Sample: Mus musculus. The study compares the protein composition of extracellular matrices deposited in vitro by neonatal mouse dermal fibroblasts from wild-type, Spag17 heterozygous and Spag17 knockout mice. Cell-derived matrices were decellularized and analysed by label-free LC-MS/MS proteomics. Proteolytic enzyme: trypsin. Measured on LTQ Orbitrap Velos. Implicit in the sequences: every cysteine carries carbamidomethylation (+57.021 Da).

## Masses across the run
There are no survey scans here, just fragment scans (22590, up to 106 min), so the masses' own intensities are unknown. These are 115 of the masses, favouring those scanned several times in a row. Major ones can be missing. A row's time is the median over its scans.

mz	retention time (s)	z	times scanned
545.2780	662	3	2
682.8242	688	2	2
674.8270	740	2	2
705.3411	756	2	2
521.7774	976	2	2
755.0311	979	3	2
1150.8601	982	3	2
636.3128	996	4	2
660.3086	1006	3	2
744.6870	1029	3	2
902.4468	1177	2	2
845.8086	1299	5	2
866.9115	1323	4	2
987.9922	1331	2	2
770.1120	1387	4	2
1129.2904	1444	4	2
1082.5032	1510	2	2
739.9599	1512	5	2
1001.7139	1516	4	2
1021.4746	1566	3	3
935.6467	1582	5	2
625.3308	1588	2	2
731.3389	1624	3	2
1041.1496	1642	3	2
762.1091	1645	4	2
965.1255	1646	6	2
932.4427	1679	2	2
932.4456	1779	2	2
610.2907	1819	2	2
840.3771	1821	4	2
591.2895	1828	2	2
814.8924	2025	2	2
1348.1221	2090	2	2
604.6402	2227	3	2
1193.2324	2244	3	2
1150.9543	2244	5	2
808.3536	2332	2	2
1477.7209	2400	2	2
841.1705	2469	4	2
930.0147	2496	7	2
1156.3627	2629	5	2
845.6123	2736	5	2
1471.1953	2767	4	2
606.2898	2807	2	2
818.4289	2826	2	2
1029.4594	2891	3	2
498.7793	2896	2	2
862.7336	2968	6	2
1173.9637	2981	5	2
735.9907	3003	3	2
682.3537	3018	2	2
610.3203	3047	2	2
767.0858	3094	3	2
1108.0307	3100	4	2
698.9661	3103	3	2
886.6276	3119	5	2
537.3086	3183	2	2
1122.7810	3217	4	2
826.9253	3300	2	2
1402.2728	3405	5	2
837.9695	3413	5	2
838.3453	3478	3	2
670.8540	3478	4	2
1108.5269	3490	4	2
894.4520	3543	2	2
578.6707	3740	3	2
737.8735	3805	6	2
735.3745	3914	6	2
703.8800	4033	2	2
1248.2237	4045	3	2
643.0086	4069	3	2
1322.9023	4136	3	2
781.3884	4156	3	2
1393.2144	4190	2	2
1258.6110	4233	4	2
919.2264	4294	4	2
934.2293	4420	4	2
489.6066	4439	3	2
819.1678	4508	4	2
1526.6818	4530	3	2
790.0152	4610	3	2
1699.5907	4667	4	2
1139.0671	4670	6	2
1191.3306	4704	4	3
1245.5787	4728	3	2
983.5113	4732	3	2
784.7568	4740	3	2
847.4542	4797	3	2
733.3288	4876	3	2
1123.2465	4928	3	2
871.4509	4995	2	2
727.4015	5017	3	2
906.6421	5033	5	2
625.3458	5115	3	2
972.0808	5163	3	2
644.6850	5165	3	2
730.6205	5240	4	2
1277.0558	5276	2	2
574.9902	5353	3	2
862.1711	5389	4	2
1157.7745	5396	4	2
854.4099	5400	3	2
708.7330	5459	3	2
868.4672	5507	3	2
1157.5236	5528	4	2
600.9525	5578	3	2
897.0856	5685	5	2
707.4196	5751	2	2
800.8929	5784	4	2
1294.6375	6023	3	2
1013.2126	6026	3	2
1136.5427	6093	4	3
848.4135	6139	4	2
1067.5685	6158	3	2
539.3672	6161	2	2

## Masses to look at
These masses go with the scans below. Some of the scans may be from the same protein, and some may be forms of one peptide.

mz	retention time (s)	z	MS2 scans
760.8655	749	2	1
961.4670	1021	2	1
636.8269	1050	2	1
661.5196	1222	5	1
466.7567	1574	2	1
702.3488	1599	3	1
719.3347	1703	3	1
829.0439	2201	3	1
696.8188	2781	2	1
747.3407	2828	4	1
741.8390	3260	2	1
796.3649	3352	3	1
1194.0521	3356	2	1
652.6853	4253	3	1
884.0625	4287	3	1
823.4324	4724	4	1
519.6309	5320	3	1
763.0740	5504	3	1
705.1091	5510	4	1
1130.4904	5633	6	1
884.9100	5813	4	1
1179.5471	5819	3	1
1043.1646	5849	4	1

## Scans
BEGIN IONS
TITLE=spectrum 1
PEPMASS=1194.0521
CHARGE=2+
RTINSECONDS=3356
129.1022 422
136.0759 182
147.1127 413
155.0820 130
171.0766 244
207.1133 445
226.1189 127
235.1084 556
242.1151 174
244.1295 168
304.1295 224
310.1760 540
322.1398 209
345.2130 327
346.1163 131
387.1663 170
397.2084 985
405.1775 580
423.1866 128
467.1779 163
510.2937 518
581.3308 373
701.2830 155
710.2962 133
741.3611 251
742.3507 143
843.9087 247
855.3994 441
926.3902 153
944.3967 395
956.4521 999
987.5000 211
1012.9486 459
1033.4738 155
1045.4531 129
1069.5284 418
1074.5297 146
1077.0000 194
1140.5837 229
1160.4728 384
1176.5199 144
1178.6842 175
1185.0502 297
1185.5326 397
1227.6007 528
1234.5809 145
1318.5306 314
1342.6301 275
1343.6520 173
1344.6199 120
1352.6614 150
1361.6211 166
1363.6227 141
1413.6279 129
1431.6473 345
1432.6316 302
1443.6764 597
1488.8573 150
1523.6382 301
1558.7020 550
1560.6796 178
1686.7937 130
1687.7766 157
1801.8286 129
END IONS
Fragment annotation: 147.1127 [y(1) +K], 310.1760 [y(2) +Y], 397.2084 [y(3) +S], 510.2937 [y(4) +L], 581.3308 [y(5) +A], 741.3611 [y(6) +C], 855.3994 [y(7) +N], 956.4521 [y(8) +T], 1069.5284 [y(9) +I], 1140.5837 [y(10) +A], 1227.6007 [y(11) +S], 1342.6301 [y(12) +D], 1443.6764 [y(13) +T], 1558.7020 [y(14) +D], 1686.7937 [y(15) +K], 843.9087 [y(15)^2+], 1801.8286 [y(16) +D], 1033.4738 [y(18)^2+ +TY], 1077.0000 [y(19)^2+ +S], 235.1084 [b(2) +SF], 322.1398 [b(3) +S], 423.1866 [b(4) +T], 701.2830 [b(6) +YD], 944.3967 [b(8) +KD], 1045.4531 [b(9) +T], 1160.4728 [b(10) +D], 1318.5306 [b(12) +SA], 1431.6473 [b(13) +I], 129.1022 [y(1)-18], 304.1295 [b(3)-18], 405.1775 [b(4)-18], 926.3902 [b(8)-18], 1413.6279 [b(13)-18], 207.1133 [a(2)], 1185.0502 [precursor-18^2+], 1185.5326 [precursor-17^2+], 244.1295 [int. DK], 346.1163 [int. NCA], 467.1779 [int. STYD], 136.0759 [immonium Y]
Leading candidate: SFSTYDKDTDSAITNCALSYK [0.90]
Protein: Tenascin (Tnc, Q80YX1)

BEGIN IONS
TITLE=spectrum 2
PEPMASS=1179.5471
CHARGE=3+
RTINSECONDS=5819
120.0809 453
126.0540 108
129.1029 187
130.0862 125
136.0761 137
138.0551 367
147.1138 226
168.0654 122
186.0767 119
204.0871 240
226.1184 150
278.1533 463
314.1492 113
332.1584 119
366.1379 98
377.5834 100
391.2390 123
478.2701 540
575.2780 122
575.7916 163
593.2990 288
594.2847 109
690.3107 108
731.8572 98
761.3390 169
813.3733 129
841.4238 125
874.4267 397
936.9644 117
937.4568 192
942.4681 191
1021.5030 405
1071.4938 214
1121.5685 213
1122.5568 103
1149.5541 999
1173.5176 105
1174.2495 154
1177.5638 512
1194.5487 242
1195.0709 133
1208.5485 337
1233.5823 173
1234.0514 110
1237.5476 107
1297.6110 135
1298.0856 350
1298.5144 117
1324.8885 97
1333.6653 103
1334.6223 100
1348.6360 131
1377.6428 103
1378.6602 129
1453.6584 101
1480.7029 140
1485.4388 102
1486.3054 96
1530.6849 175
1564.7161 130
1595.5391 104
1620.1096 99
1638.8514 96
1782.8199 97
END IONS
Fragment annotation: 147.1138 [y(1) +K], 278.1533 [y(2) +M], 391.2390 [y(3) +I], 478.2701 [y(4) +S], 593.2990 [y(5) +N[Deamidated]], 841.4238 [y(7) +TF], 942.4681 [y(8) +T], 1071.4938 [y(9) +E], 1208.5485 [y(10) +H], 1378.6602 [y(12) +GI], 813.3733 [y(14)^2+ +SC], 690.3107 [b(5)], 761.3390 [b(6) +A], 874.4267 [b(7) +L], 1021.5030 [b(8) +F], 1149.5541 [b(9) +Q], 575.2780 [b(9)^2+], 1480.7029 [b(12) +PSF], 129.1029 [y(1)-18], 130.0862 [y(1)-17], 731.8572 [b(12)-18^2+], 1173.5176 [precursor-17^3+], 226.1184 [int. QP], 120.0809 [immonium F]
Leading candidate: FRCPEALFQPSFLGMESCGIHETTFN[Deamidated]SIMK at M+1 [0.85]
Protein: Actin, cytoplasmic 2 (Actg1, P63260) (or a close relative)

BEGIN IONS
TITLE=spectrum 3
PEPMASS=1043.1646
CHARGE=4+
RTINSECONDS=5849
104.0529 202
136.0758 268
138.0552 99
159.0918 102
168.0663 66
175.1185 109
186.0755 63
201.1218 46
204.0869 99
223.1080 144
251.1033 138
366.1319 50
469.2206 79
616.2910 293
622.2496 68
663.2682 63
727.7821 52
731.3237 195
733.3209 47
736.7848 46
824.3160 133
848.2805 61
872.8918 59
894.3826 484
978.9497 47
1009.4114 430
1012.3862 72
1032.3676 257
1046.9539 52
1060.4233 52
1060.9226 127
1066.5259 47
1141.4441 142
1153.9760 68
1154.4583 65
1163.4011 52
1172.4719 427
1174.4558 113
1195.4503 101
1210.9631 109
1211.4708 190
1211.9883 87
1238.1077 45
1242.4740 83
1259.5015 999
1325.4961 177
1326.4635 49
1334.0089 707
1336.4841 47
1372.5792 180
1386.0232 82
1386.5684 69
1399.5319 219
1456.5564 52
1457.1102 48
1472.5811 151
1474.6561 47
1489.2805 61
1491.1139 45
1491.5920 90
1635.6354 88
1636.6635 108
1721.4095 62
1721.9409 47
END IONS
Fragment annotation: 175.1185 [y(1) +R], 469.2206 [y(3) +YM], 616.2910 [y(4) +F], 731.3237 [y(5) +D], 894.3826 [y(6) +Y], 1009.4114 [y(7) +D], 1172.4719 [y(8) +Y], 1259.5015 [y(9) +S], 1372.5792 [y(10) +I], 824.3160 [b(6)], 1141.4441 [b(8) +WM], 1242.4740 [b(9) +T], 1472.5811 [b(11) +TE], 736.7848 [b(11)^2+], 1635.6354 [b(12) +Y], 1060.4233 [b(16)^2+], 1210.9631 [b(19)^2+ +GED], 1334.0089 [b(21)^2+ +MD], 1399.5319 [b(22)^2+ +M], 1154.4583 [y(8)-18], 1325.4961 [b(10)-18], 663.2682 [b(10)-18^2+], 727.7821 [b(11)-18^2+], 201.1218 [int. IS], 223.1080 [int. YS-28], 251.1033 [int. YS], 366.1319 [int. SYD], 104.0529 [immonium M], 136.0758 [immonium Y], 159.0918 [immonium W], 1060.9226 [b(16)^2+ iso1], 1211.4708 [b(19)^2+ iso1]
Leading candidate: RCPYSCWMTTEYPSHYGEDMDMISYDYDFYMR [0.99]
Protein: Dermatopontin (Dpt, Q9QZZ6)

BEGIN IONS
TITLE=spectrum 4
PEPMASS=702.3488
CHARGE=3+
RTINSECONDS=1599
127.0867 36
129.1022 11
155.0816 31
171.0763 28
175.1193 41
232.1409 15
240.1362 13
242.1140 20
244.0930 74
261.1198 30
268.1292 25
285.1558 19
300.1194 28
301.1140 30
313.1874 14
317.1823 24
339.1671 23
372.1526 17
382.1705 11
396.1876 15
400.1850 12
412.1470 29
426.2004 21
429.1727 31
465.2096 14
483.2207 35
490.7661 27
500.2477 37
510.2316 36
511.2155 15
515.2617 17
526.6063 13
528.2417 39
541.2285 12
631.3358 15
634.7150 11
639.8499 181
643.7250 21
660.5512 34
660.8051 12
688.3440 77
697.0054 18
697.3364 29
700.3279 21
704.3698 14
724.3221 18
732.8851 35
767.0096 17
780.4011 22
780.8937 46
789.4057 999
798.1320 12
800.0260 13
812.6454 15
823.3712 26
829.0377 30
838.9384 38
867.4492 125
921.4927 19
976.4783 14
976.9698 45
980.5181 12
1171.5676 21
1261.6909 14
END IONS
Fragment annotation: 175.1193 [y(1) +R], 639.8499 [y(13)^2+], 704.3698 [y(14)^2+ +E], 732.8851 [y(15)^2+ +G], 789.4057 [y(16)^2+ +P[Oxidation]], 838.9384 [y(17)^2+ +V], 867.4492 [y(18)^2+ +G], 244.0930 [b(3) +AGD], 372.1526 [b(4) +Q], 429.1727 [b(5) +G], 528.2417 [b(6) +V], 921.4927 [y(9)-17], 631.3358 [y(13)-17^2+], 780.4011 [y(16)-18^2+], 780.8937 [y(16)-17^2+], 412.1470 [b(5)-17], 510.2316 [b(6)-18], 511.2155 [b(6)-17], 500.2477 [a(6)], 127.0867 [int. GP-28], 155.0816 [int. GP], 171.0763 [int. P[Oxidation]G], 242.1140 [int. P[Oxidation]GA], 285.1558 [int. QGV], 300.1194 [int. P[Oxidation]GE], 301.1140 [int. GDQ], 400.1850 [int. DQGV], 541.2285 [int. P[Oxidation]GEP[Oxidation]GA]
Leading candidate: AGDQGVP[Oxidation]GEP[Oxidation]GAVGPLGPRGER [0.40]
Protein: Collagen alpha-2(V) chain (Col5a2, Q3U962), if the peptide is right

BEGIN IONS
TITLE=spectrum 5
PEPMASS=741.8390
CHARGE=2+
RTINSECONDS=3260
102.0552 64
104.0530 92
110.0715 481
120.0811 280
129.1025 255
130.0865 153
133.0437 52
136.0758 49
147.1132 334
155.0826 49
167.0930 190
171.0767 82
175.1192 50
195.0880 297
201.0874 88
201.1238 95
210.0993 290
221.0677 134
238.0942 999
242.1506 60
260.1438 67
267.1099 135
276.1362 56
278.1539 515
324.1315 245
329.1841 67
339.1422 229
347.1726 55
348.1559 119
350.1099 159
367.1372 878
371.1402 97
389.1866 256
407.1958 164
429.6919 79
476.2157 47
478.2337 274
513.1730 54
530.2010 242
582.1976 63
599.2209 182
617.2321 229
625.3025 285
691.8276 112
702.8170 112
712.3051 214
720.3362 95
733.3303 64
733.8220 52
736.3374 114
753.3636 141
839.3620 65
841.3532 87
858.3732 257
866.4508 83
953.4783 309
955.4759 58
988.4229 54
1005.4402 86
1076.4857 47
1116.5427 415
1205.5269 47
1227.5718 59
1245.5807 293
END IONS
Fragment annotation: 147.1132 [y(1) +K], 278.1539 [y(2) +M], 407.1958 [y(3) +E], 478.2337 [y(4) +A], 625.3025 [y(5) +F], 753.3636 [y(6) +Q], 866.4508 [y(7) +I], 953.4783 [y(8) +S], 1116.5427 [y(9) +Y], 1245.5807 [y(10) +E], 691.8276 [y(11)^2+ +H], 238.0942 [b(2) +[Carbamyl]-GH], 367.1372 [b(3) +E], 530.2010 [b(4) +Y], 617.2321 [b(5) +S], 858.3732 [b(7) +IQ], 429.6919 [b(7)^2+], 1005.4402 [b(8) +F], 1076.4857 [b(9) +A], 1205.5269 [b(10) +E], 129.1025 [y(1)-18], 130.0865 [y(1)-17], 260.1438 [y(2)-18], 389.1866 [y(3)-18], 736.3374 [y(6)-17], 1227.5718 [y(10)-18], 599.2209 [b(5)-18], 712.3051 [b(6)-18], 841.3532 [b(7)-17], 988.4229 [b(8)-17], 210.0993 [a(2)], 339.1422 [a(3)], 733.3303 [precursor-17^2+], 201.0874 [int. AE], 201.1238 [int. SI], 242.1506 [int. IQ], 267.1099 [int. HE], 276.1362 [int. QF], 329.1841 [int. SIQ], 347.1726 [int. QFA], 348.1559 [int. FAE], 476.2157 [int. QFAE], 102.0552 [immonium E], 104.0530 [immonium M], 110.0715 [immonium H], 120.0811 [immonium F], 136.0758 [immonium Y]
Leading candidate: [Carbamyl]-GHEYSIQFAEMK [0.90]
Protein: Tenascin (Tnc, Q80YX1)

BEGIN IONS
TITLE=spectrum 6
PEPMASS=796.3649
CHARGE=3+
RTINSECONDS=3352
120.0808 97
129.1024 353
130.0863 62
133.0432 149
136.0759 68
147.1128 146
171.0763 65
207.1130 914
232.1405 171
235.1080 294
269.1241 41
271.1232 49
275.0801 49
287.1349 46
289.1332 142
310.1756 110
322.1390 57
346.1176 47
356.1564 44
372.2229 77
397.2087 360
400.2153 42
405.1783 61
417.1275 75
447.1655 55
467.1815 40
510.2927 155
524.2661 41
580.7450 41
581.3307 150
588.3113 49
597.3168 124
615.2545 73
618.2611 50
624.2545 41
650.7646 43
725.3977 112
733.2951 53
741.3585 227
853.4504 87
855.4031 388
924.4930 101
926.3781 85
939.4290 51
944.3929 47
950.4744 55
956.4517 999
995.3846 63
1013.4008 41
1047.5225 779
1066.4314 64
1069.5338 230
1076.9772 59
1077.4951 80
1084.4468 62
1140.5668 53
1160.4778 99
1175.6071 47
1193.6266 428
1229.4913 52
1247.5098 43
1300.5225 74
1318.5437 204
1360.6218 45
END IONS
Same neutral mass as scan 1, in a different charge state and at about the same time. Recurring here: that scan's y(4), y(5), y(6), y(7), y(8), y(9), y(10) and y(19)^2+.
Fragment annotation: 147.1128 [y(1) +K], 310.1756 [y(2) +Y], 397.2087 [y(3) +S], 510.2927 [y(4) +L], 581.3307 [y(5) +A], 741.3585 [y(6) +C], 855.4031 [y(7) +N], 956.4517 [y(8) +T], 1069.5338 [y(9) +I], 1140.5668 [y(10) +A], 1076.9772 [y(19)^2+], 235.1080 [b(2) +SF], 322.1390 [b(3) +S], 944.3929 [b(8)], 1160.4778 [b(10) +TD], 580.7450 [b(10)^2+], 1247.5098 [b(11) +S], 624.2545 [b(11)^2+], 1318.5437 [b(12) +A], 129.1024 [y(1)-18], 130.0863 [y(1)-17], 939.4290 [y(8)-17], 405.1783 [b(4)-18], 926.3781 [b(8)-18], 1229.4913 [b(11)-18], 615.2545 [b(11)-18^2+], 1300.5225 [b(12)-18], 650.7646 [b(12)-18^2+], 207.1130 [a(2)], 275.0801 [int. NC], 346.1176 [int. NCA], 447.1655 [int. TNCA], 120.0808 [immonium F], 133.0432 [immonium C(cam)], 136.0759 [immonium Y]
Leading candidate: SFSTYDKDTDSAITNCALSYK [0.99]
Protein: Tenascin (Tnc, Q80YX1)

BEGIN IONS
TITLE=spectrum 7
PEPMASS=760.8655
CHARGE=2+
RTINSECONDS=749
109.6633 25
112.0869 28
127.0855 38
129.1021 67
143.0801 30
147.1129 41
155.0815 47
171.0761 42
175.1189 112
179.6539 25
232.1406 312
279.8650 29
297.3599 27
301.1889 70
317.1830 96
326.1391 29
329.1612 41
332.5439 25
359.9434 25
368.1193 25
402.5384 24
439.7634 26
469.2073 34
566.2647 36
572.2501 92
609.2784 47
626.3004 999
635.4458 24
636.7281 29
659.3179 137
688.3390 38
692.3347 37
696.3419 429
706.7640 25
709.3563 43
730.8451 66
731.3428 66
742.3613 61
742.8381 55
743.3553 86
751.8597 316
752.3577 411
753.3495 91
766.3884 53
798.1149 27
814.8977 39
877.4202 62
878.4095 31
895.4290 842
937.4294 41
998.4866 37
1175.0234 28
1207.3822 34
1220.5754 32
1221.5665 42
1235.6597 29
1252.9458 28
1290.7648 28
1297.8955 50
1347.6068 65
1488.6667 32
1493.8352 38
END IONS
Fragment annotation: 175.1189 [y(1) +R], 232.1406 [y(2) +G], 626.3004 [y(6)], 696.3419 [y(14)^2+], 895.4290 [b(9)], 609.2784 [y(6)-17], 937.4294 [y(9)-17], 1220.5754 [y(12)-17], 659.3179 [y(13)-17^2+], 877.4202 [b(9)-18], 751.8597 [precursor-18^2+], 752.3577 [precursor-17^2+], 127.0855 [int. GP-28], 143.0801 [int. P[Oxidation]G-28], 155.0815 [int. GP], 171.0761 [int. P[Oxidation]G], 112.0869 [immonium R-17]
Leading candidate: EGPP[Oxidation]GLRGDP[Oxidation]GSHGR [0.40]
Protein: Collagen alpha-2(V) chain (Col5a2, Q3U962), if the peptide is right

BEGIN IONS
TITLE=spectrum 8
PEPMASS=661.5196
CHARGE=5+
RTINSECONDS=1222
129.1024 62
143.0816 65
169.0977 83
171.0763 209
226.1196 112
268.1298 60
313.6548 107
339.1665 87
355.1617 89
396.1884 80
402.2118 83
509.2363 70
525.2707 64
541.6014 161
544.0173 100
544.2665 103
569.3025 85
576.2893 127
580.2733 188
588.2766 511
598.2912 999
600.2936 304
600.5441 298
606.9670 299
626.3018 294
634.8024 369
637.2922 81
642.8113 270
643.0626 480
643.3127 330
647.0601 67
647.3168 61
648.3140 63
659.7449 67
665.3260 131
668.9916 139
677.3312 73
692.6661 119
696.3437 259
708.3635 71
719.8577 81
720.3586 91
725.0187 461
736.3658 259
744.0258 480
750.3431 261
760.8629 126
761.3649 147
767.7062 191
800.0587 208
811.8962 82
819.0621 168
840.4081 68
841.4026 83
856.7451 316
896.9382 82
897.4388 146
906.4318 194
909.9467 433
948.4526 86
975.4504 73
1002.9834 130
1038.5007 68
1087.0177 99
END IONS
Fragment annotation: 626.3018 [y(6)], 313.6548 [y(6)^2+], 696.3437 [y(14)^2+], 760.8629 [y(15)^2+ +E], 909.9467 [y(18)^2+ +P[Oxidation]GK], 606.9670 [y(18)^3+], 1002.9834 [y(20)^2+ +GE], 668.9916 [y(20)^3+], 1038.5007 [y(21)^2+ +A], 692.6661 [y(21)^3+], 1087.0177 [y(22)^2+ +P], 725.0187 [y(22)^3+], 744.0258 [y(23)^3+ +G], 767.7062 [y(24)^3+ +A], 800.0587 [y(25)^3+ +P], 819.0621 [y(26)^3+ +G], 856.7451 [y(27)^3+ +P[Oxidation]], 665.3260 [b(8)], 736.3658 [b(9) +A], 906.4318 [b(11) +P[Oxidation]G], 525.2707 [y(10)-18^2+], 647.3168 [b(8)-18], 948.4526 [b(22)-17^2+], 129.1024 [a(2)], 708.3635 [a(9)], 143.0816 [int. GP[Oxidation]-28], 169.0977 [int. PA], 171.0763 [int. GP[Oxidation]], 226.1196 [int. GPA], 268.1298 [int. P[Oxidation]GP], 339.1665 [int. P[Oxidation]GPA], 355.1617 [int. PAGE], 396.1884 [int. P[Oxidation]GPAG], 509.2363 [int. P[Oxidation]P[Oxidation]GPAG], 761.3649 [y(15)^2+ iso1]
Leading candidate: VGP[Oxidation]P[Oxidation]GPAGAP[Oxidation]GPAGPAGEP[Oxidation]GKEGPP[Oxidation]GLRGDP[Oxidation]GSHGR [0.15] / VGPP[Oxidation]GP[Oxidation]AGAP[Oxidation]GPAGPAGEP[Oxidation]GKEGPP[Oxidation]GLRGDP[Oxidation]GSHGR [0.15]
Protein: Collagen alpha-2(V) chain (Col5a2, Q3U962), if the peptide is right

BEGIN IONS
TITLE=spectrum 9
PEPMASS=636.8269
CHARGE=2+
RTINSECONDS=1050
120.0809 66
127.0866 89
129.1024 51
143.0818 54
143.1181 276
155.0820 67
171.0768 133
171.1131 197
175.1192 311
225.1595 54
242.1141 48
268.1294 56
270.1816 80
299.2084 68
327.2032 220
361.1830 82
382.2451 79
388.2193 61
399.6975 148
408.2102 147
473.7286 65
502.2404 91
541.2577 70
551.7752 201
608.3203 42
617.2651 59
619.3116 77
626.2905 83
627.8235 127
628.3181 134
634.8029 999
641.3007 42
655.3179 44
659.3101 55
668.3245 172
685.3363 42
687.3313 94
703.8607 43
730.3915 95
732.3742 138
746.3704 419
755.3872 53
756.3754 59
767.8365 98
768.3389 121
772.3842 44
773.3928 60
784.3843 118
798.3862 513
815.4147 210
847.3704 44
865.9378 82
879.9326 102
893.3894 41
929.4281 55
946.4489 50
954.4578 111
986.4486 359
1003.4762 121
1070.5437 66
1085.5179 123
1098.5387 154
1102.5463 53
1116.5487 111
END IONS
Fragment annotation: 175.1192 [y(1) +R], 361.1830 [y(3) +GE], 815.4147 [y(7)], 408.2102 [y(7)^2+], 946.4489 [y(8) +M], 473.7286 [y(8)^2+], 1003.4762 [y(9) +G], 502.2404 [y(9)^2+], 1102.5463 [y(10) +V], 551.7752 [y(10)^2+], 608.3203 [y(11)^2+ +I], 171.1131 [b(2) +GI], 270.1816 [b(3) +V], 327.2032 [b(4) +G], 628.3181 [b(7) +MP[Oxidation]G], 756.3754 [b(8) +Q], 1098.5387 [b(11) +RGE], 685.3363 [y(6)-17], 798.3862 [y(7)-17], 399.6975 [y(7)-17^2+], 929.4281 [y(8)-17], 986.4486 [y(9)-17], 1085.5179 [y(10)-17], 541.2577 [b(11)-17^2+], 143.1181 [a(2)], 299.2084 [a(4)], 1070.5437 [a(11)], 627.8235 [precursor-18^2+], 143.0818 [int. P[Oxidation]G-28], 171.0768 [int. P[Oxidation]G], 641.3007 [int. P[Oxidation]GQRGE]
Leading candidate: GIVGMP[Oxidation]GQRGER [0.99]
Protein: Collagen alpha-2(V) chain (Col5a2, Q3U962)

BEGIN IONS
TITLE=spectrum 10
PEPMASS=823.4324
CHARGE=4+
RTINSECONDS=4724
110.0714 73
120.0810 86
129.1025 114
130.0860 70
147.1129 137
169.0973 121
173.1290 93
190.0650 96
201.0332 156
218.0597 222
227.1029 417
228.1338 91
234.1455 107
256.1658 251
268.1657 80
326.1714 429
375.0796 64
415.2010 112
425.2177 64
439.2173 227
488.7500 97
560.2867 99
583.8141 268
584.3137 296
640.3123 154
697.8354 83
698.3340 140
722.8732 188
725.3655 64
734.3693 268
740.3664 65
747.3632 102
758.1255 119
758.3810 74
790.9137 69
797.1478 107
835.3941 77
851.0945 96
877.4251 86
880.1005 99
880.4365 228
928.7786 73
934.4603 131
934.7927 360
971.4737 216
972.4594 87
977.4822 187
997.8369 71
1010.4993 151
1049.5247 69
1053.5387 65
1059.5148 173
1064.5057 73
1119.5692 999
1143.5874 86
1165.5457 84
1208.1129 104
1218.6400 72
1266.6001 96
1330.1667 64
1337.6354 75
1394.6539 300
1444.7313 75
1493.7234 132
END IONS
Fragment annotation: 147.1129 [y(1) +K], 234.1455 [y(2) +S], 790.9137 [y(28)^4+], 227.1029 [b(2) +EP], 877.4251 [b(8)], 129.1025 [y(1)-18], 130.0860 [y(1)-17], 934.4603 [b(17)-17^2+], 977.4822 [b(18)-18^2+]
Leading candidate: EPPDPLDLQLGQPKVQESLVEDCQVKLSK at M+1 [0.55]
Protein: Pericentrin (Pcnt, P48725), if the peptide is right

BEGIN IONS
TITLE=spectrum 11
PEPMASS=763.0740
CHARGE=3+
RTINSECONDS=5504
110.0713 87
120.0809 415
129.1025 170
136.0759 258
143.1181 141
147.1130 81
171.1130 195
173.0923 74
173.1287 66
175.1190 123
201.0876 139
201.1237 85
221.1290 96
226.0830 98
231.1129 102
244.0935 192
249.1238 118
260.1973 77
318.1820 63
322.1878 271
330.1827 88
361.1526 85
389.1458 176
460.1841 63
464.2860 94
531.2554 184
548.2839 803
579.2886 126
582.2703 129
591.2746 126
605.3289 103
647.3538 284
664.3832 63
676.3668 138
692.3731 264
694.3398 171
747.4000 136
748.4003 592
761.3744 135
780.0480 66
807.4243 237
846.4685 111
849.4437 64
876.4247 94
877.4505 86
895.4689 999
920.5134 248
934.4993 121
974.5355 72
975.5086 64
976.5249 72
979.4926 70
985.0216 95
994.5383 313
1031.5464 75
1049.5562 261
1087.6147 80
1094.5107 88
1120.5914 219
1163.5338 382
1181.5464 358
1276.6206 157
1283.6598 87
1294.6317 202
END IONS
Fragment annotation: nothing assigned
Leading candidate: unknown
Part of the spectrum fits: VAFTGSTEVGHLIQVAAGSSNLK/3 at m/z 762.74, with 147.1130 [y(1)], 171.1130 [b(2)], 260.1973 [y(2)], 318.1820 [b(3)], 605.3289 [y(6)], 676.3668 [y(7)], 747.4000 [y(8)], 846.4685 [y(9)], 1087.6147 [y(11)]

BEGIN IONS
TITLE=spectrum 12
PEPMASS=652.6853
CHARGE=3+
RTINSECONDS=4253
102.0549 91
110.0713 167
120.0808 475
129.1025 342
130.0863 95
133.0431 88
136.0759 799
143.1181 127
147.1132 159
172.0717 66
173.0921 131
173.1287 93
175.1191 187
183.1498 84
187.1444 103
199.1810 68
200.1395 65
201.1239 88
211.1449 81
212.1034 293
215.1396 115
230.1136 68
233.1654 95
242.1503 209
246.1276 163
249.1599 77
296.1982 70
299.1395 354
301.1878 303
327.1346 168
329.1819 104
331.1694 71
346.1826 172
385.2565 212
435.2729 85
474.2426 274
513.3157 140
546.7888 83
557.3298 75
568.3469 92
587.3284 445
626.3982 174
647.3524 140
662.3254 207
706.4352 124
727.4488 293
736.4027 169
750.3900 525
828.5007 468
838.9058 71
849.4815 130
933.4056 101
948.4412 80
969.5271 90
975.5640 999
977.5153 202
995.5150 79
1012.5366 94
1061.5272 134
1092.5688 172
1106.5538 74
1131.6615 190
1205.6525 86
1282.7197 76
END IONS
Fragment annotation: 175.1191 [y(1) +R], 346.1826 [y(3) +GN], 474.2426 [y(4) +Q], 587.3284 [y(5) +L], 750.3900 [y(6) +Y], 977.5153 [y(8) +NL], 1106.5538 [y(9) +E], 211.1449 [b(2) +IP], 736.4027 [b(7)], 849.4815 [b(8) +L], 1092.5688 [b(10) +EN], 1205.6525 [b(11) +L], 183.1498 [a(2)], 329.1819 [int. TNL], 102.0549 [immonium E], 136.0759 [immonium Y]
Leading candidate: IPPVNTNLENLYLQGNR at M+1 [0.90]

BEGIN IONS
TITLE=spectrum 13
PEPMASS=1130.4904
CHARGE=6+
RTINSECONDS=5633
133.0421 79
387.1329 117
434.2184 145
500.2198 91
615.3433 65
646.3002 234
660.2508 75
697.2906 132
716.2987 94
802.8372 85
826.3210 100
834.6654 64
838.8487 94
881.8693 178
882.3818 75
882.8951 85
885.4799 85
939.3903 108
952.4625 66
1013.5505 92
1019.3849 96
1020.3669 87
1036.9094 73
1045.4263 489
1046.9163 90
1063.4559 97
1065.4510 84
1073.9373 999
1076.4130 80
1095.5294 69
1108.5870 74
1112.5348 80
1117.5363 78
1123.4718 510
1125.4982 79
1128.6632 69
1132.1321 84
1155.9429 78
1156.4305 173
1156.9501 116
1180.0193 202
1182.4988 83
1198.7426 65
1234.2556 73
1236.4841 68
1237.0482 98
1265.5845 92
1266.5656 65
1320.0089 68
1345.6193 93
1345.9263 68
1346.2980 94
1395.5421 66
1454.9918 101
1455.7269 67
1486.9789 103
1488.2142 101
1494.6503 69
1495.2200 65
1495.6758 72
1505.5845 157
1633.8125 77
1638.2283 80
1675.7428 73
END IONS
Fragment annotation: nothing assigned
Leading candidate: not identified

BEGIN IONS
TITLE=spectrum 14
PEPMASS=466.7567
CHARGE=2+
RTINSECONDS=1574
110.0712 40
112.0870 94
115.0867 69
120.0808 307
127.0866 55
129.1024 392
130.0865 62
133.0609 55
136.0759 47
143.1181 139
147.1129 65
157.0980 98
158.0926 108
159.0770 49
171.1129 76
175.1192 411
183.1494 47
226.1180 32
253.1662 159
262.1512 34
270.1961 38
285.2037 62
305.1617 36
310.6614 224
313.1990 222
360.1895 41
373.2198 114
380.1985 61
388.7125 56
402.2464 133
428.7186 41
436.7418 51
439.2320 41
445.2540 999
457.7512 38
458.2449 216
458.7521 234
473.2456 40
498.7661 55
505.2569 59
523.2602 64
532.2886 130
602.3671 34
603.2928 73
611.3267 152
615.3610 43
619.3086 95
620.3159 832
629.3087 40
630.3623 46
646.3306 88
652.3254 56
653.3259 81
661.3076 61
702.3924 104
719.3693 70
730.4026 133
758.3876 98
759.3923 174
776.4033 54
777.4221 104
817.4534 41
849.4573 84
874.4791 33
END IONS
Fragment annotation: 175.1192 [y(1) +R], 523.2602 [y(4) +SNF], 620.3159 [y(5) +P], 310.6614 [y(5)^2+], 388.7125 [y(6)^2+ +R], 157.0980 [b(1) +[Carbamyl]-L], 313.1990 [b(2) +R], 611.3267 [b(5) +PSN], 158.0926 [y(1)-17], 305.1617 [y(2)-17], 505.2569 [y(4)-18], 603.2928 [y(5)-17], 759.3923 [y(6)-17], 380.1985 [y(6)-17^2+], 129.1024 [a(1)], 285.2037 [a(2)], 457.7512 [precursor-18^2+], 458.2449 [precursor-17^2+], 112.0870 [immonium R-17], 120.0808 [immonium F]
Leading candidate: [Carbamyl]-LRPSNFR [0.85]
Protein: Tenascin (Tnc, Q80YX1)

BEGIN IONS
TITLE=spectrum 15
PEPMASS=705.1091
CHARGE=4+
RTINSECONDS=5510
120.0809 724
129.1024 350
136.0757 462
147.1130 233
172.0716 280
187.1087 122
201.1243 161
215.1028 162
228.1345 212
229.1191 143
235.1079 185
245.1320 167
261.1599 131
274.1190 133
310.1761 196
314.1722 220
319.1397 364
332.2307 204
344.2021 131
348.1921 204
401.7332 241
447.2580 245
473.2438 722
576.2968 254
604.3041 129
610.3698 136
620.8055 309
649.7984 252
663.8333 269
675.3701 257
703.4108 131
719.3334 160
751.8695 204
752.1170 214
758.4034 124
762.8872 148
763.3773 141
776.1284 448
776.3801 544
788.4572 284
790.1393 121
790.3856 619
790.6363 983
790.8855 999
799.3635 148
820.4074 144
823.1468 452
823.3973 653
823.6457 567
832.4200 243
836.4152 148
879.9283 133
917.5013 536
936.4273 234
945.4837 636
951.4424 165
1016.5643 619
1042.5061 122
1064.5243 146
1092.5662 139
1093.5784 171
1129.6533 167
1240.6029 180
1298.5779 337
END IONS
Fragment annotation: 147.1130 [y(1) +K], 310.1761 [y(2) +Y], 799.3635 [y(6)], 936.4273 [y(7) +H], 1298.5779 [y(10) +TNF], 649.7984 [y(10)^2+], 762.8872 [y(12)^2+ +LI], 836.4152 [y(13)^2+ +F], 879.9283 [y(14)^2+ +S], 610.3698 [b(5)], 945.4837 [b(8) +GYD], 473.2438 [b(8)^2+], 129.1024 [y(1)-18], 348.1921 [int. ISF], 120.0809 [immonium F], 136.0757 [immonium Y]
Leading candidate: RKPVEGYDISFLITNFHTEQMYK at M+1 [0.85]
Protein: Actin-related protein 2/3 complex subunit 4 (Arpc4, P59999)

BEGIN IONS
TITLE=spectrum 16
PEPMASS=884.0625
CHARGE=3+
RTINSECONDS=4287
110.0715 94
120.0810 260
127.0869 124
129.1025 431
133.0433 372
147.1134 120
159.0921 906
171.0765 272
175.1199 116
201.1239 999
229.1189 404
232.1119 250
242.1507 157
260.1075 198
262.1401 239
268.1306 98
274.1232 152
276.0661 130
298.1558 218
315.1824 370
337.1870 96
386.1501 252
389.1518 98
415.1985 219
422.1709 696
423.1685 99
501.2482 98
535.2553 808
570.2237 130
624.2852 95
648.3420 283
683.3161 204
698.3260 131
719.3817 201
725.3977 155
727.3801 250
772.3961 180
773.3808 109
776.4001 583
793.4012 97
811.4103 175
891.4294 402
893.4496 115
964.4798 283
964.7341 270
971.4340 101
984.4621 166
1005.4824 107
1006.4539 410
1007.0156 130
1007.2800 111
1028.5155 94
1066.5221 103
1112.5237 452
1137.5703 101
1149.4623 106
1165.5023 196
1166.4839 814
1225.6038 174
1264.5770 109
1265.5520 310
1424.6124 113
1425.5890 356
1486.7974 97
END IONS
Fragment annotation: 147.1134 [y(1) +K], 262.1401 [y(2) +D], 422.1709 [y(3) +C], 535.2553 [y(4) +L], 268.1306 [y(4)^2+], 648.3420 [y(5) +I], 719.3817 [y(6) +A], 776.4001 [y(7) +G], 891.4294 [y(8) +N[Deamidated]], 1006.4539 [y(9) +D], 1166.4839 [y(10) +C], 1265.5520 [y(11) +V], 1425.5890 [y(12) +C], 229.1189 [b(2) +DI], 415.1985 [b(3) +W], 727.3801 [b(6) +KPS], 984.4621 [b(8) +PC], 1112.5237 [b(9) +Q], 1225.6038 [b(10) +I], 129.1025 [y(1)-18], 1149.4623 [y(10)-17], 201.1239 [a(2)], 232.1119 [int. CV-28], 242.1507 [int. QI], 260.1075 [int. CV], 274.1232 [int. IC], 276.0661 [int. CD], 315.1824 [int. WK], 386.1501 [int. PCQ], 389.1518 [int. LCD], 501.2482 [int. QICV], 683.3161 [int. PSPCQI], 133.0433 [immonium C(cam)], 159.0921 [immonium W]
Leading candidate: DIWKPSPCQICVCDN[Deamidated]GAILCDK [0.99]
Protein: Collagen alpha-2(V) chain (Col5a2, Q3U962)

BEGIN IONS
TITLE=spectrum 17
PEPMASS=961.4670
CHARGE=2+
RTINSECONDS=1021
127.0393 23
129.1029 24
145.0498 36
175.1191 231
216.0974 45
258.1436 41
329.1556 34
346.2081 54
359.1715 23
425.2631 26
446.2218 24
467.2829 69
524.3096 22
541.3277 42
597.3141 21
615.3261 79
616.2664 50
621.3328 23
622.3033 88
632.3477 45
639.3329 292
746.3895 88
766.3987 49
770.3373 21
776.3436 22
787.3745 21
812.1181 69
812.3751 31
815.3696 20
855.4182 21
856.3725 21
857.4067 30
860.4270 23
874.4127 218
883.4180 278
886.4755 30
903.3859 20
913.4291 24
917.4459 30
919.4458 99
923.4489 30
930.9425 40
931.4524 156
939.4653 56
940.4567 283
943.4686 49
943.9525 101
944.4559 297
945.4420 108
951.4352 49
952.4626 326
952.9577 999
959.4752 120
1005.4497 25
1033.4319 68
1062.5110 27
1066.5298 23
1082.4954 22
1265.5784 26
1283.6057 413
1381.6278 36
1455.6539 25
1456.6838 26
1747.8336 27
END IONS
Fragment annotation: 175.1191 [y(1) +R], 1283.6057 [y(13)], 1455.6539 [y(15) +GD], 883.4180 [y(18)^2+ +GPR], 467.2829 [b(4)], 524.3096 [b(5) +G], 639.3329 [b(6) +D], 1066.5298 [b(11)], 1747.8336 [b(18)], 874.4127 [b(18)^2+], 622.3033 [b(6)-17], 952.4626 [precursor-18^2+], 952.9577 [precursor-17^2+], 258.1436 [int. GTV], 329.1556 [int. RGD]
Leading candidate: RGPRGDP[Oxidation]GTVGPP[Oxidation]GPMGER [0.30]
Protein: Collagen alpha-2(V) chain (Col5a2, Q3U962), if the peptide is right

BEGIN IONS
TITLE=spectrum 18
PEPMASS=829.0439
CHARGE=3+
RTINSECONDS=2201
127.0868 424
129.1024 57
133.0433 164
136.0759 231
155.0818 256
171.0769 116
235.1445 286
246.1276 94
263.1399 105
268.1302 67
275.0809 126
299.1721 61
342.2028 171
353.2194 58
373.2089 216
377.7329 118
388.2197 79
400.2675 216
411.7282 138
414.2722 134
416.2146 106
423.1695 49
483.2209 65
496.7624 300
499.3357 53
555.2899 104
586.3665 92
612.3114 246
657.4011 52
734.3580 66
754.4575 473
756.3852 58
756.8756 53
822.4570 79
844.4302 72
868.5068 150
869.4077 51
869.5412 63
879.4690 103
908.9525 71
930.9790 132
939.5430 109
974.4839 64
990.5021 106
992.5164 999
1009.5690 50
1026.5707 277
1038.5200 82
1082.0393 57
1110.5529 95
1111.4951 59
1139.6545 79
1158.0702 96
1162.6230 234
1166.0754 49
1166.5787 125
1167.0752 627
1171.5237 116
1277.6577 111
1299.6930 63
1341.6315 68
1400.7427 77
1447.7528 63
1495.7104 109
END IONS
Fragment annotation: 400.2675 [y(3) +PRK], 499.3357 [y(4) +V], 586.3665 [y(5) +S], 657.4011 [y(6) +A], 754.4575 [y(7) +P], 377.7329 [y(7)^2+], 868.5068 [y(8) +N], 939.5430 [y(9) +A], 1026.5707 [y(10) +S], 1139.6545 [y(11) +I], 1299.6930 [y(12) +C], 1400.7427 [y(13) +T], 844.4302 [y(16)^2+ +TGE], 908.9525 [y(17)^2+ +E], 974.4839 [y(18)^2+ +M], 263.1399 [b(2) +VY], 423.1695 [b(3) +C], 129.1024 [y(1)-18], 756.3852 [y(14)-18^2+], 756.8756 [y(14)-17^2+], 235.1445 [a(2)], 133.0433 [immonium C(cam)], 136.0759 [immonium Y]
Leading candidate: VYCN[Deamidated]METGETCISANPASVPRK [0.45] / VYCNMETGETCISANPASVPRK at M+1 [0.45]
Protein: Collagen alpha-2(V) chain (Col5a2, Q3U962)

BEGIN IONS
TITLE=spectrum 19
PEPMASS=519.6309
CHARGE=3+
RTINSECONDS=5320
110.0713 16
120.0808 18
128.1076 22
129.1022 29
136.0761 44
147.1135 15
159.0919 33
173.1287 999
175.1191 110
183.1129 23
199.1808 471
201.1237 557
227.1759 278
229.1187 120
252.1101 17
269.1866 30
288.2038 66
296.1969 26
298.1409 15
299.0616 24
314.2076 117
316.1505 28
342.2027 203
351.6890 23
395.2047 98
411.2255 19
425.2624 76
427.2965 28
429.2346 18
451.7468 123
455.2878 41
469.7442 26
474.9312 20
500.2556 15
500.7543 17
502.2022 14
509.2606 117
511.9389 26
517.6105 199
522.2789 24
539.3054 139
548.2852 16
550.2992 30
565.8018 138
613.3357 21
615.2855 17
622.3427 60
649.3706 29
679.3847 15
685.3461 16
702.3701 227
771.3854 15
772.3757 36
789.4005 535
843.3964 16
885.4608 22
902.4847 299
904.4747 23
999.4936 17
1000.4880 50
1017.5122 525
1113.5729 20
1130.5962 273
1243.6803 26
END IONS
Fragment annotation: 175.1191 [y(1) +R], 288.2038 [y(2) +L], 425.2624 [y(3) +H], 539.3054 [y(4) +N], 702.3701 [y(5) +Y], 351.6890 [y(5)^2+], 789.4005 [y(6) +S], 395.2047 [y(6)^2+], 902.4847 [y(7) +L], 451.7468 [y(7)^2+], 1017.5122 [y(8) +D], 509.2606 [y(8)^2+], 1130.5962 [y(9) +L], 565.8018 [y(9)^2+], 1243.6803 [y(10) +L], 622.3427 [y(10)^2+], 201.1237 [b(2) +SL], 314.2076 [b(3) +I], 427.2965 [b(4) +L], 522.2789 [y(4)-17], 685.3461 [y(5)-17], 771.3854 [y(6)-18], 772.3757 [y(6)-17], 885.4608 [y(7)-17], 999.4936 [y(8)-18], 1000.4880 [y(8)-17], 500.2556 [y(8)-18^2+], 1113.5729 [y(9)-17], 613.3357 [y(10)-18^2+], 183.1129 [b(2)-18], 296.1969 [b(3)-18], 173.1287 [a(2)], 199.1808 [int. LI-28], 227.1759 [int. LI], 229.1187 [int. LD], 252.1101 [int. NH], 298.1409 [int. DLS-18], 316.1505 [int. DLS], 342.2027 [int. LLD], 429.2346 [int. LDLS], 455.2878 [int. ILLD], 502.2022 [int. SYNH], 110.0713 [immonium H], 136.0761 [immonium Y], 500.7543 [y(8)-18^2+ iso1]
Leading candidate: SLILLDLSYNHLR [0.99]
Protein: Fibromodulin (Fmod, Q7TPZ1)

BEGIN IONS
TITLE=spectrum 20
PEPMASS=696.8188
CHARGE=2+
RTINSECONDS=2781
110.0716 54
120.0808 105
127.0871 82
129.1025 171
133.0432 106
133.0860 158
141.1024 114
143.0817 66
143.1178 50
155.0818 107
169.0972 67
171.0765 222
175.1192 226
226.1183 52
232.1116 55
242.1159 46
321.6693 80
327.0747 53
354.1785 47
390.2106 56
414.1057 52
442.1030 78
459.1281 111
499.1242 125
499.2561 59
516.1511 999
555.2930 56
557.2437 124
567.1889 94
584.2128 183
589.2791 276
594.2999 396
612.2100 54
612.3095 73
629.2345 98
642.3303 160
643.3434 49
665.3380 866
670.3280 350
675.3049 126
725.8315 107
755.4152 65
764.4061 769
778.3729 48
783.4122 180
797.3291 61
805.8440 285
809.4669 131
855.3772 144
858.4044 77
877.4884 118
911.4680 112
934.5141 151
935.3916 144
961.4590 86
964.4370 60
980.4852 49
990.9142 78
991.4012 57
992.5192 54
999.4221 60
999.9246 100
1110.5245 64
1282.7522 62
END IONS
Fragment annotation: 175.1192 [y(1) +R], 390.2106 [y(3) +QS], 594.2999 [y(5) +GF], 665.3380 [y(6) +A], 764.4061 [y(7) +V], 877.4884 [y(8) +L], 934.5141 [y(9) +G], 459.1281 [b(4)], 516.1511 [b(5) +G], 629.2345 [b(6) +L], 327.0747 [b(3)-18], 442.1030 [b(4)-17], 499.1242 [b(5)-17], 612.2100 [b(6)-17], 133.0432 [a(1)], 120.0808 [immonium F]
Leading candidate: CSN[Ammonia-loss]NGLVAGFQSR [0.70] / CSNN[Ammonia-loss]GLVAGFQSR [0.05]
Protein: Dermatopontin (Dpt, Q9QZZ6), if the peptide is right

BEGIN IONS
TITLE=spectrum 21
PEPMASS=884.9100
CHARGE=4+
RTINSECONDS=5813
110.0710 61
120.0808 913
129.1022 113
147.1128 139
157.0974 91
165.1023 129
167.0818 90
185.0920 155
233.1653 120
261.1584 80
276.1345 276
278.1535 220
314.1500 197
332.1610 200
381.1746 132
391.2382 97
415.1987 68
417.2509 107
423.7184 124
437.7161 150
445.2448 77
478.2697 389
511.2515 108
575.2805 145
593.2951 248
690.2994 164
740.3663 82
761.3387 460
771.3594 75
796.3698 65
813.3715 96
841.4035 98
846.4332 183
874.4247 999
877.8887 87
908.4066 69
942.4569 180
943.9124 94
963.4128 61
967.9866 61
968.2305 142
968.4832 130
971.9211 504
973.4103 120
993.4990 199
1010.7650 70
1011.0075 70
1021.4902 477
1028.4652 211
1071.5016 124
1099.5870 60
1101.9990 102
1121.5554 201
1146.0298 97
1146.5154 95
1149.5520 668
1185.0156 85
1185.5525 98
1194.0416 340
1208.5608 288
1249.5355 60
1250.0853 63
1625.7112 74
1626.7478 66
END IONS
Fragment annotation: 147.1128 [y(1) +K], 278.1535 [y(2) +M], 391.2382 [y(3) +I], 478.2697 [y(4) +S], 593.2951 [y(5) +N[Deamidated]], 740.3663 [y(6) +F], 841.4035 [y(7) +T], 942.4569 [y(8) +T], 1071.5016 [y(9) +E], 1208.5608 [y(10) +H], 813.3715 [y(14)^2+], 877.8887 [y(15)^2+ +E], 971.9211 [y(17)^2+ +GM], 1028.4652 [y(18)^2+ +L], 1101.9990 [y(19)^2+ +F], 1194.0416 [y(21)^2+ +PS], 796.3698 [y(21)^3+], 690.2994 [b(5)], 761.3387 [b(6) +A], 381.1746 [b(6)^2+], 874.4247 [b(7) +L], 437.7161 [b(7)^2+], 1021.4902 [b(8) +F], 511.2515 [b(8)^2+], 1149.5520 [b(9) +Q], 575.2805 [b(9)^2+], 129.1022 [y(1)-18], 963.4128 [y(17)-17^2+], 846.4332 [a(7)], 993.4990 [a(8)], 1121.5554 [a(9)], 157.0974 [int. PS-28], 167.0818 [int. PS-18], 185.0920 [int. PS], 233.1653 [int. LF-28], 261.1584 [int. LF], 276.1345 [int. FQ], 314.1500 [int. PSF-18], 332.1610 [int. PSF], 445.2448 [int. PSFL], 110.0710 [immonium H], 120.0808 [immonium F]
Leading candidate: FRCPEALFQPSFLGMESCGIHETTFN[Deamidated]SIMK at M+1 [0.90]
Protein: Actin, cytoplasmic 2 (Actg1, P63260) (or a close relative)

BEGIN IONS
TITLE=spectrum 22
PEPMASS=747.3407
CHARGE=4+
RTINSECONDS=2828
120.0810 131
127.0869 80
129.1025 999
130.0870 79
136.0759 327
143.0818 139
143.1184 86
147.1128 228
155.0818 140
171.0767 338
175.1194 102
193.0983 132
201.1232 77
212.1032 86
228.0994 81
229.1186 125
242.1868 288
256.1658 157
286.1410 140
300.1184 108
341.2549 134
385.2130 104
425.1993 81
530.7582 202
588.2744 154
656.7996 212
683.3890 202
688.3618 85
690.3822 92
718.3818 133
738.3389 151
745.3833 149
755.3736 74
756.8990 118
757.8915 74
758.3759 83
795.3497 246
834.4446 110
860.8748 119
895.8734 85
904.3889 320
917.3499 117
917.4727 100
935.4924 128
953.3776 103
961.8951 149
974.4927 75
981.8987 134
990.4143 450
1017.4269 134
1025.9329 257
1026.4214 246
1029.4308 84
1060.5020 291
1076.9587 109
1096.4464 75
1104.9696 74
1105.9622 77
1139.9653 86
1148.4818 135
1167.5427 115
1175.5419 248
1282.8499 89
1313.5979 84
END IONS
Fragment annotation: 147.1128 [y(1) +K], 425.1993 [y(3) +YD], 1060.5020 [y(9)], 530.7582 [y(9)^2+], 1175.5419 [y(10) +N[Deamidated]], 588.2744 [y(10)^2+], 656.7996 [y(11)^2+ +H], 738.3389 [y(12)^2+ +Y], 795.3497 [y(13)^2+ +N], 860.8748 [y(14)^2+ +M], 904.3889 [y(15)^2+ +S], 961.8951 [y(16)^2+ +D], 990.4143 [y(17)^2+ +G], 1025.9329 [y(18)^2+ +A], 1104.9696 [y(20)^2+ +GT], 1148.4818 [y(21)^2+ +S], 242.1868 [b(2) +LK], 341.2549 [b(3) +V], 690.3822 [b(6) +EGY], 834.4446 [b(8) +SG], 935.4924 [b(9) +T], 129.1025 [y(1)-18], 130.0870 [y(1)-17], 895.8734 [y(15)-17^2+], 981.8987 [y(17)-17^2+], 1017.4269 [y(18)-17^2+], 1096.4464 [y(20)-17^2+], 1139.9653 [y(21)-17^2+], 917.4727 [b(9)-18], 201.1232 [int. VE-28], 229.1186 [int. VE], 286.1410 [int. VEG], 120.0810 [immonium F], 136.0759 [immonium Y]
Leading candidate: LKVEGYSGTAGDSMNYHN[Deamidated]GRSFSTYDK at M+1 [0.90]
Protein: Tenascin (Tnc, Q80YX1)

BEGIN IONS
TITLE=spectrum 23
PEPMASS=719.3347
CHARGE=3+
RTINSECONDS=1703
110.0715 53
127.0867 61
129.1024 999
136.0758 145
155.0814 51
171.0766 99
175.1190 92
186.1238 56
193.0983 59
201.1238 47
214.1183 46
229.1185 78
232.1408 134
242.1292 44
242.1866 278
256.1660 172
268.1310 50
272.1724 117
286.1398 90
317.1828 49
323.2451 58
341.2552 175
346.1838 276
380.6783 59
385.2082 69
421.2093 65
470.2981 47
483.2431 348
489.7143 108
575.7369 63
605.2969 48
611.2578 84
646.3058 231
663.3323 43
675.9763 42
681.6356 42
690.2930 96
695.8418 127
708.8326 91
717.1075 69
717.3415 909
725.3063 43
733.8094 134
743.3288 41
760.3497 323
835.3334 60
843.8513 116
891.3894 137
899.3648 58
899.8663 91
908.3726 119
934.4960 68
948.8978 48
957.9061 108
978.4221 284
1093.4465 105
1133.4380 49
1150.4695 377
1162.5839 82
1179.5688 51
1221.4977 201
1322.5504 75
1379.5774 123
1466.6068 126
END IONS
Fragment annotation: 175.1190 [y(1) +R], 232.1408 [y(2) +G], 346.1838 [y(3) +N], 483.2431 [y(4) +H], 646.3058 [y(5) +Y], 760.3497 [y(6) +N], 380.6783 [y(6)^2+], 891.3894 [y(7) +M], 978.4221 [y(8) +S], 489.7143 [y(8)^2+], 1093.4465 [y(9) +D], 1150.4695 [y(10) +G], 575.7369 [y(10)^2+], 1221.4977 [y(11) +A], 611.2578 [y(11)^2+], 1322.5504 [y(12) +T], 1379.5774 [y(13) +G], 690.2930 [y(13)^2+], 1466.6068 [y(14) +S], 733.8094 [y(14)^2+], 843.8513 [y(16)^2+ +GY], 908.3726 [y(17)^2+ +E], 957.9061 [y(18)^2+ +V], 681.6356 [y(19)^3+ +K], 242.1866 [b(2) +LK], 341.2552 [b(3) +V], 470.2981 [b(4) +E], 743.3288 [y(6)-17], 1133.4380 [y(10)-17], 835.3334 [y(16)-17^2+], 899.3648 [y(17)-18^2+], 899.8663 [y(17)-17^2+], 948.8978 [y(18)-18^2+], 323.2451 [b(3)-18], 201.1238 [int. VE-28], 229.1185 [int. VE], 268.1310 [int. VEG-18], 286.1398 [int. VEG], 110.0715 [immonium H], 136.0758 [immonium Y]
Leading candidate: LKVEGYSGTAGDSMNYHNGR [0.99]
Protein: Tenascin (Tnc, Q80YX1)

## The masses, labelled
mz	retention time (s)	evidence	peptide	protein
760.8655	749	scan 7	EGPP[Oxidation]GLRGDP[Oxidation]GSHGR (only a guess)	Col5a2, if the peptide is right
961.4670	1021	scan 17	RGPRGDP[Oxidation]GTVGPP[Oxidation]GPMGER (only a guess)	Col5a2, if the peptide is right
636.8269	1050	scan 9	GIVGMP[Oxidation]GQRGER	Col5a2
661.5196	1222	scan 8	VGP[Oxidation]P[Oxidation]GPAGAP[Oxidation]GPAGPAGEP[Oxidation]GKEGPP[Oxidation]GLRGDP[Oxidation]GSHGR (only a guess)	Col5a2, if the peptide is right
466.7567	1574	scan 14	[Carbamyl]-LRPSNFR	Tnc
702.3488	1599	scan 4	AGDQGVP[Oxidation]GEP[Oxidation]GAVGPLGPRGER (only a guess)	Col5a2, if the peptide is right
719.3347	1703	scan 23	LKVEGYSGTAGDSMNYHNGR	Tnc
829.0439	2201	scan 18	VYCN[Deamidated]METGETCISANPASVPRK (uncertain)	Col5a2
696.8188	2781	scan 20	CSN[Ammonia-loss]NGLVAGFQSR (uncertain)	Dpt, if the peptide is right
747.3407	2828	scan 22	LKVEGYSGTAGDSMNYHN[Deamidated]GRSFSTYDK at M+1	Tnc
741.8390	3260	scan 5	[Carbamyl]-GHEYSIQFAEMK	Tnc
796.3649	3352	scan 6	SFSTYDKDTDSAITNCALSYK	Tnc
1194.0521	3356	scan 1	SFSTYDKDTDSAITNCALSYK	Tnc
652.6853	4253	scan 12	IPPVNTNLENLYLQGNR at M+1	-
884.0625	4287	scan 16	DIWKPSPCQICVCDN[Deamidated]GAILCDK	Col5a2
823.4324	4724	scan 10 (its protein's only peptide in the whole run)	EPPDPLDLQLGQPKVQESLVEDCQVKLSK at M+1 (uncertain)	Pcnt, if the peptide is right (rests on one peptide)
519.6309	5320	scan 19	SLILLDLSYNHLR	Fmod
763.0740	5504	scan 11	unassigned	-
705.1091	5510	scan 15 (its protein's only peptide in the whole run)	RKPVEGYDISFLITNFHTEQMYK at M+1	Arpc4 (rests on one peptide)
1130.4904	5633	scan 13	unassigned	-
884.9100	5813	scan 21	FRCPEALFQPSFLGMESCGIHETTFN[Deamidated]SIMK at M+1	Actg1 (or a close relative)
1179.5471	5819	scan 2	FRCPEALFQPSFLGMESCGIHETTFN[Deamidated]SIMK at M+1	Actg1 (or a close relative)
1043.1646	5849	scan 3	RCPYSCWMTTEYPSHYGEDMDMISYDYDFYMR	Dpt

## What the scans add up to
- Scans 1, 5, 6, 14, 22 and 23: 5 peptides of Tenascin (Tnc, Q80YX1). These scans cover residues 2010-2050 and 2083-2101 of its 2110 residues.
- Scans 9, 16 and 18: 3 peptides of Collagen alpha-2(V) chain (Col5a2, Q3U962). These scans cover residues 51-72, 991-1002 and 1324-1345 of its 1497 residues. Scans 4, 7, 8 and 17 may belong here too.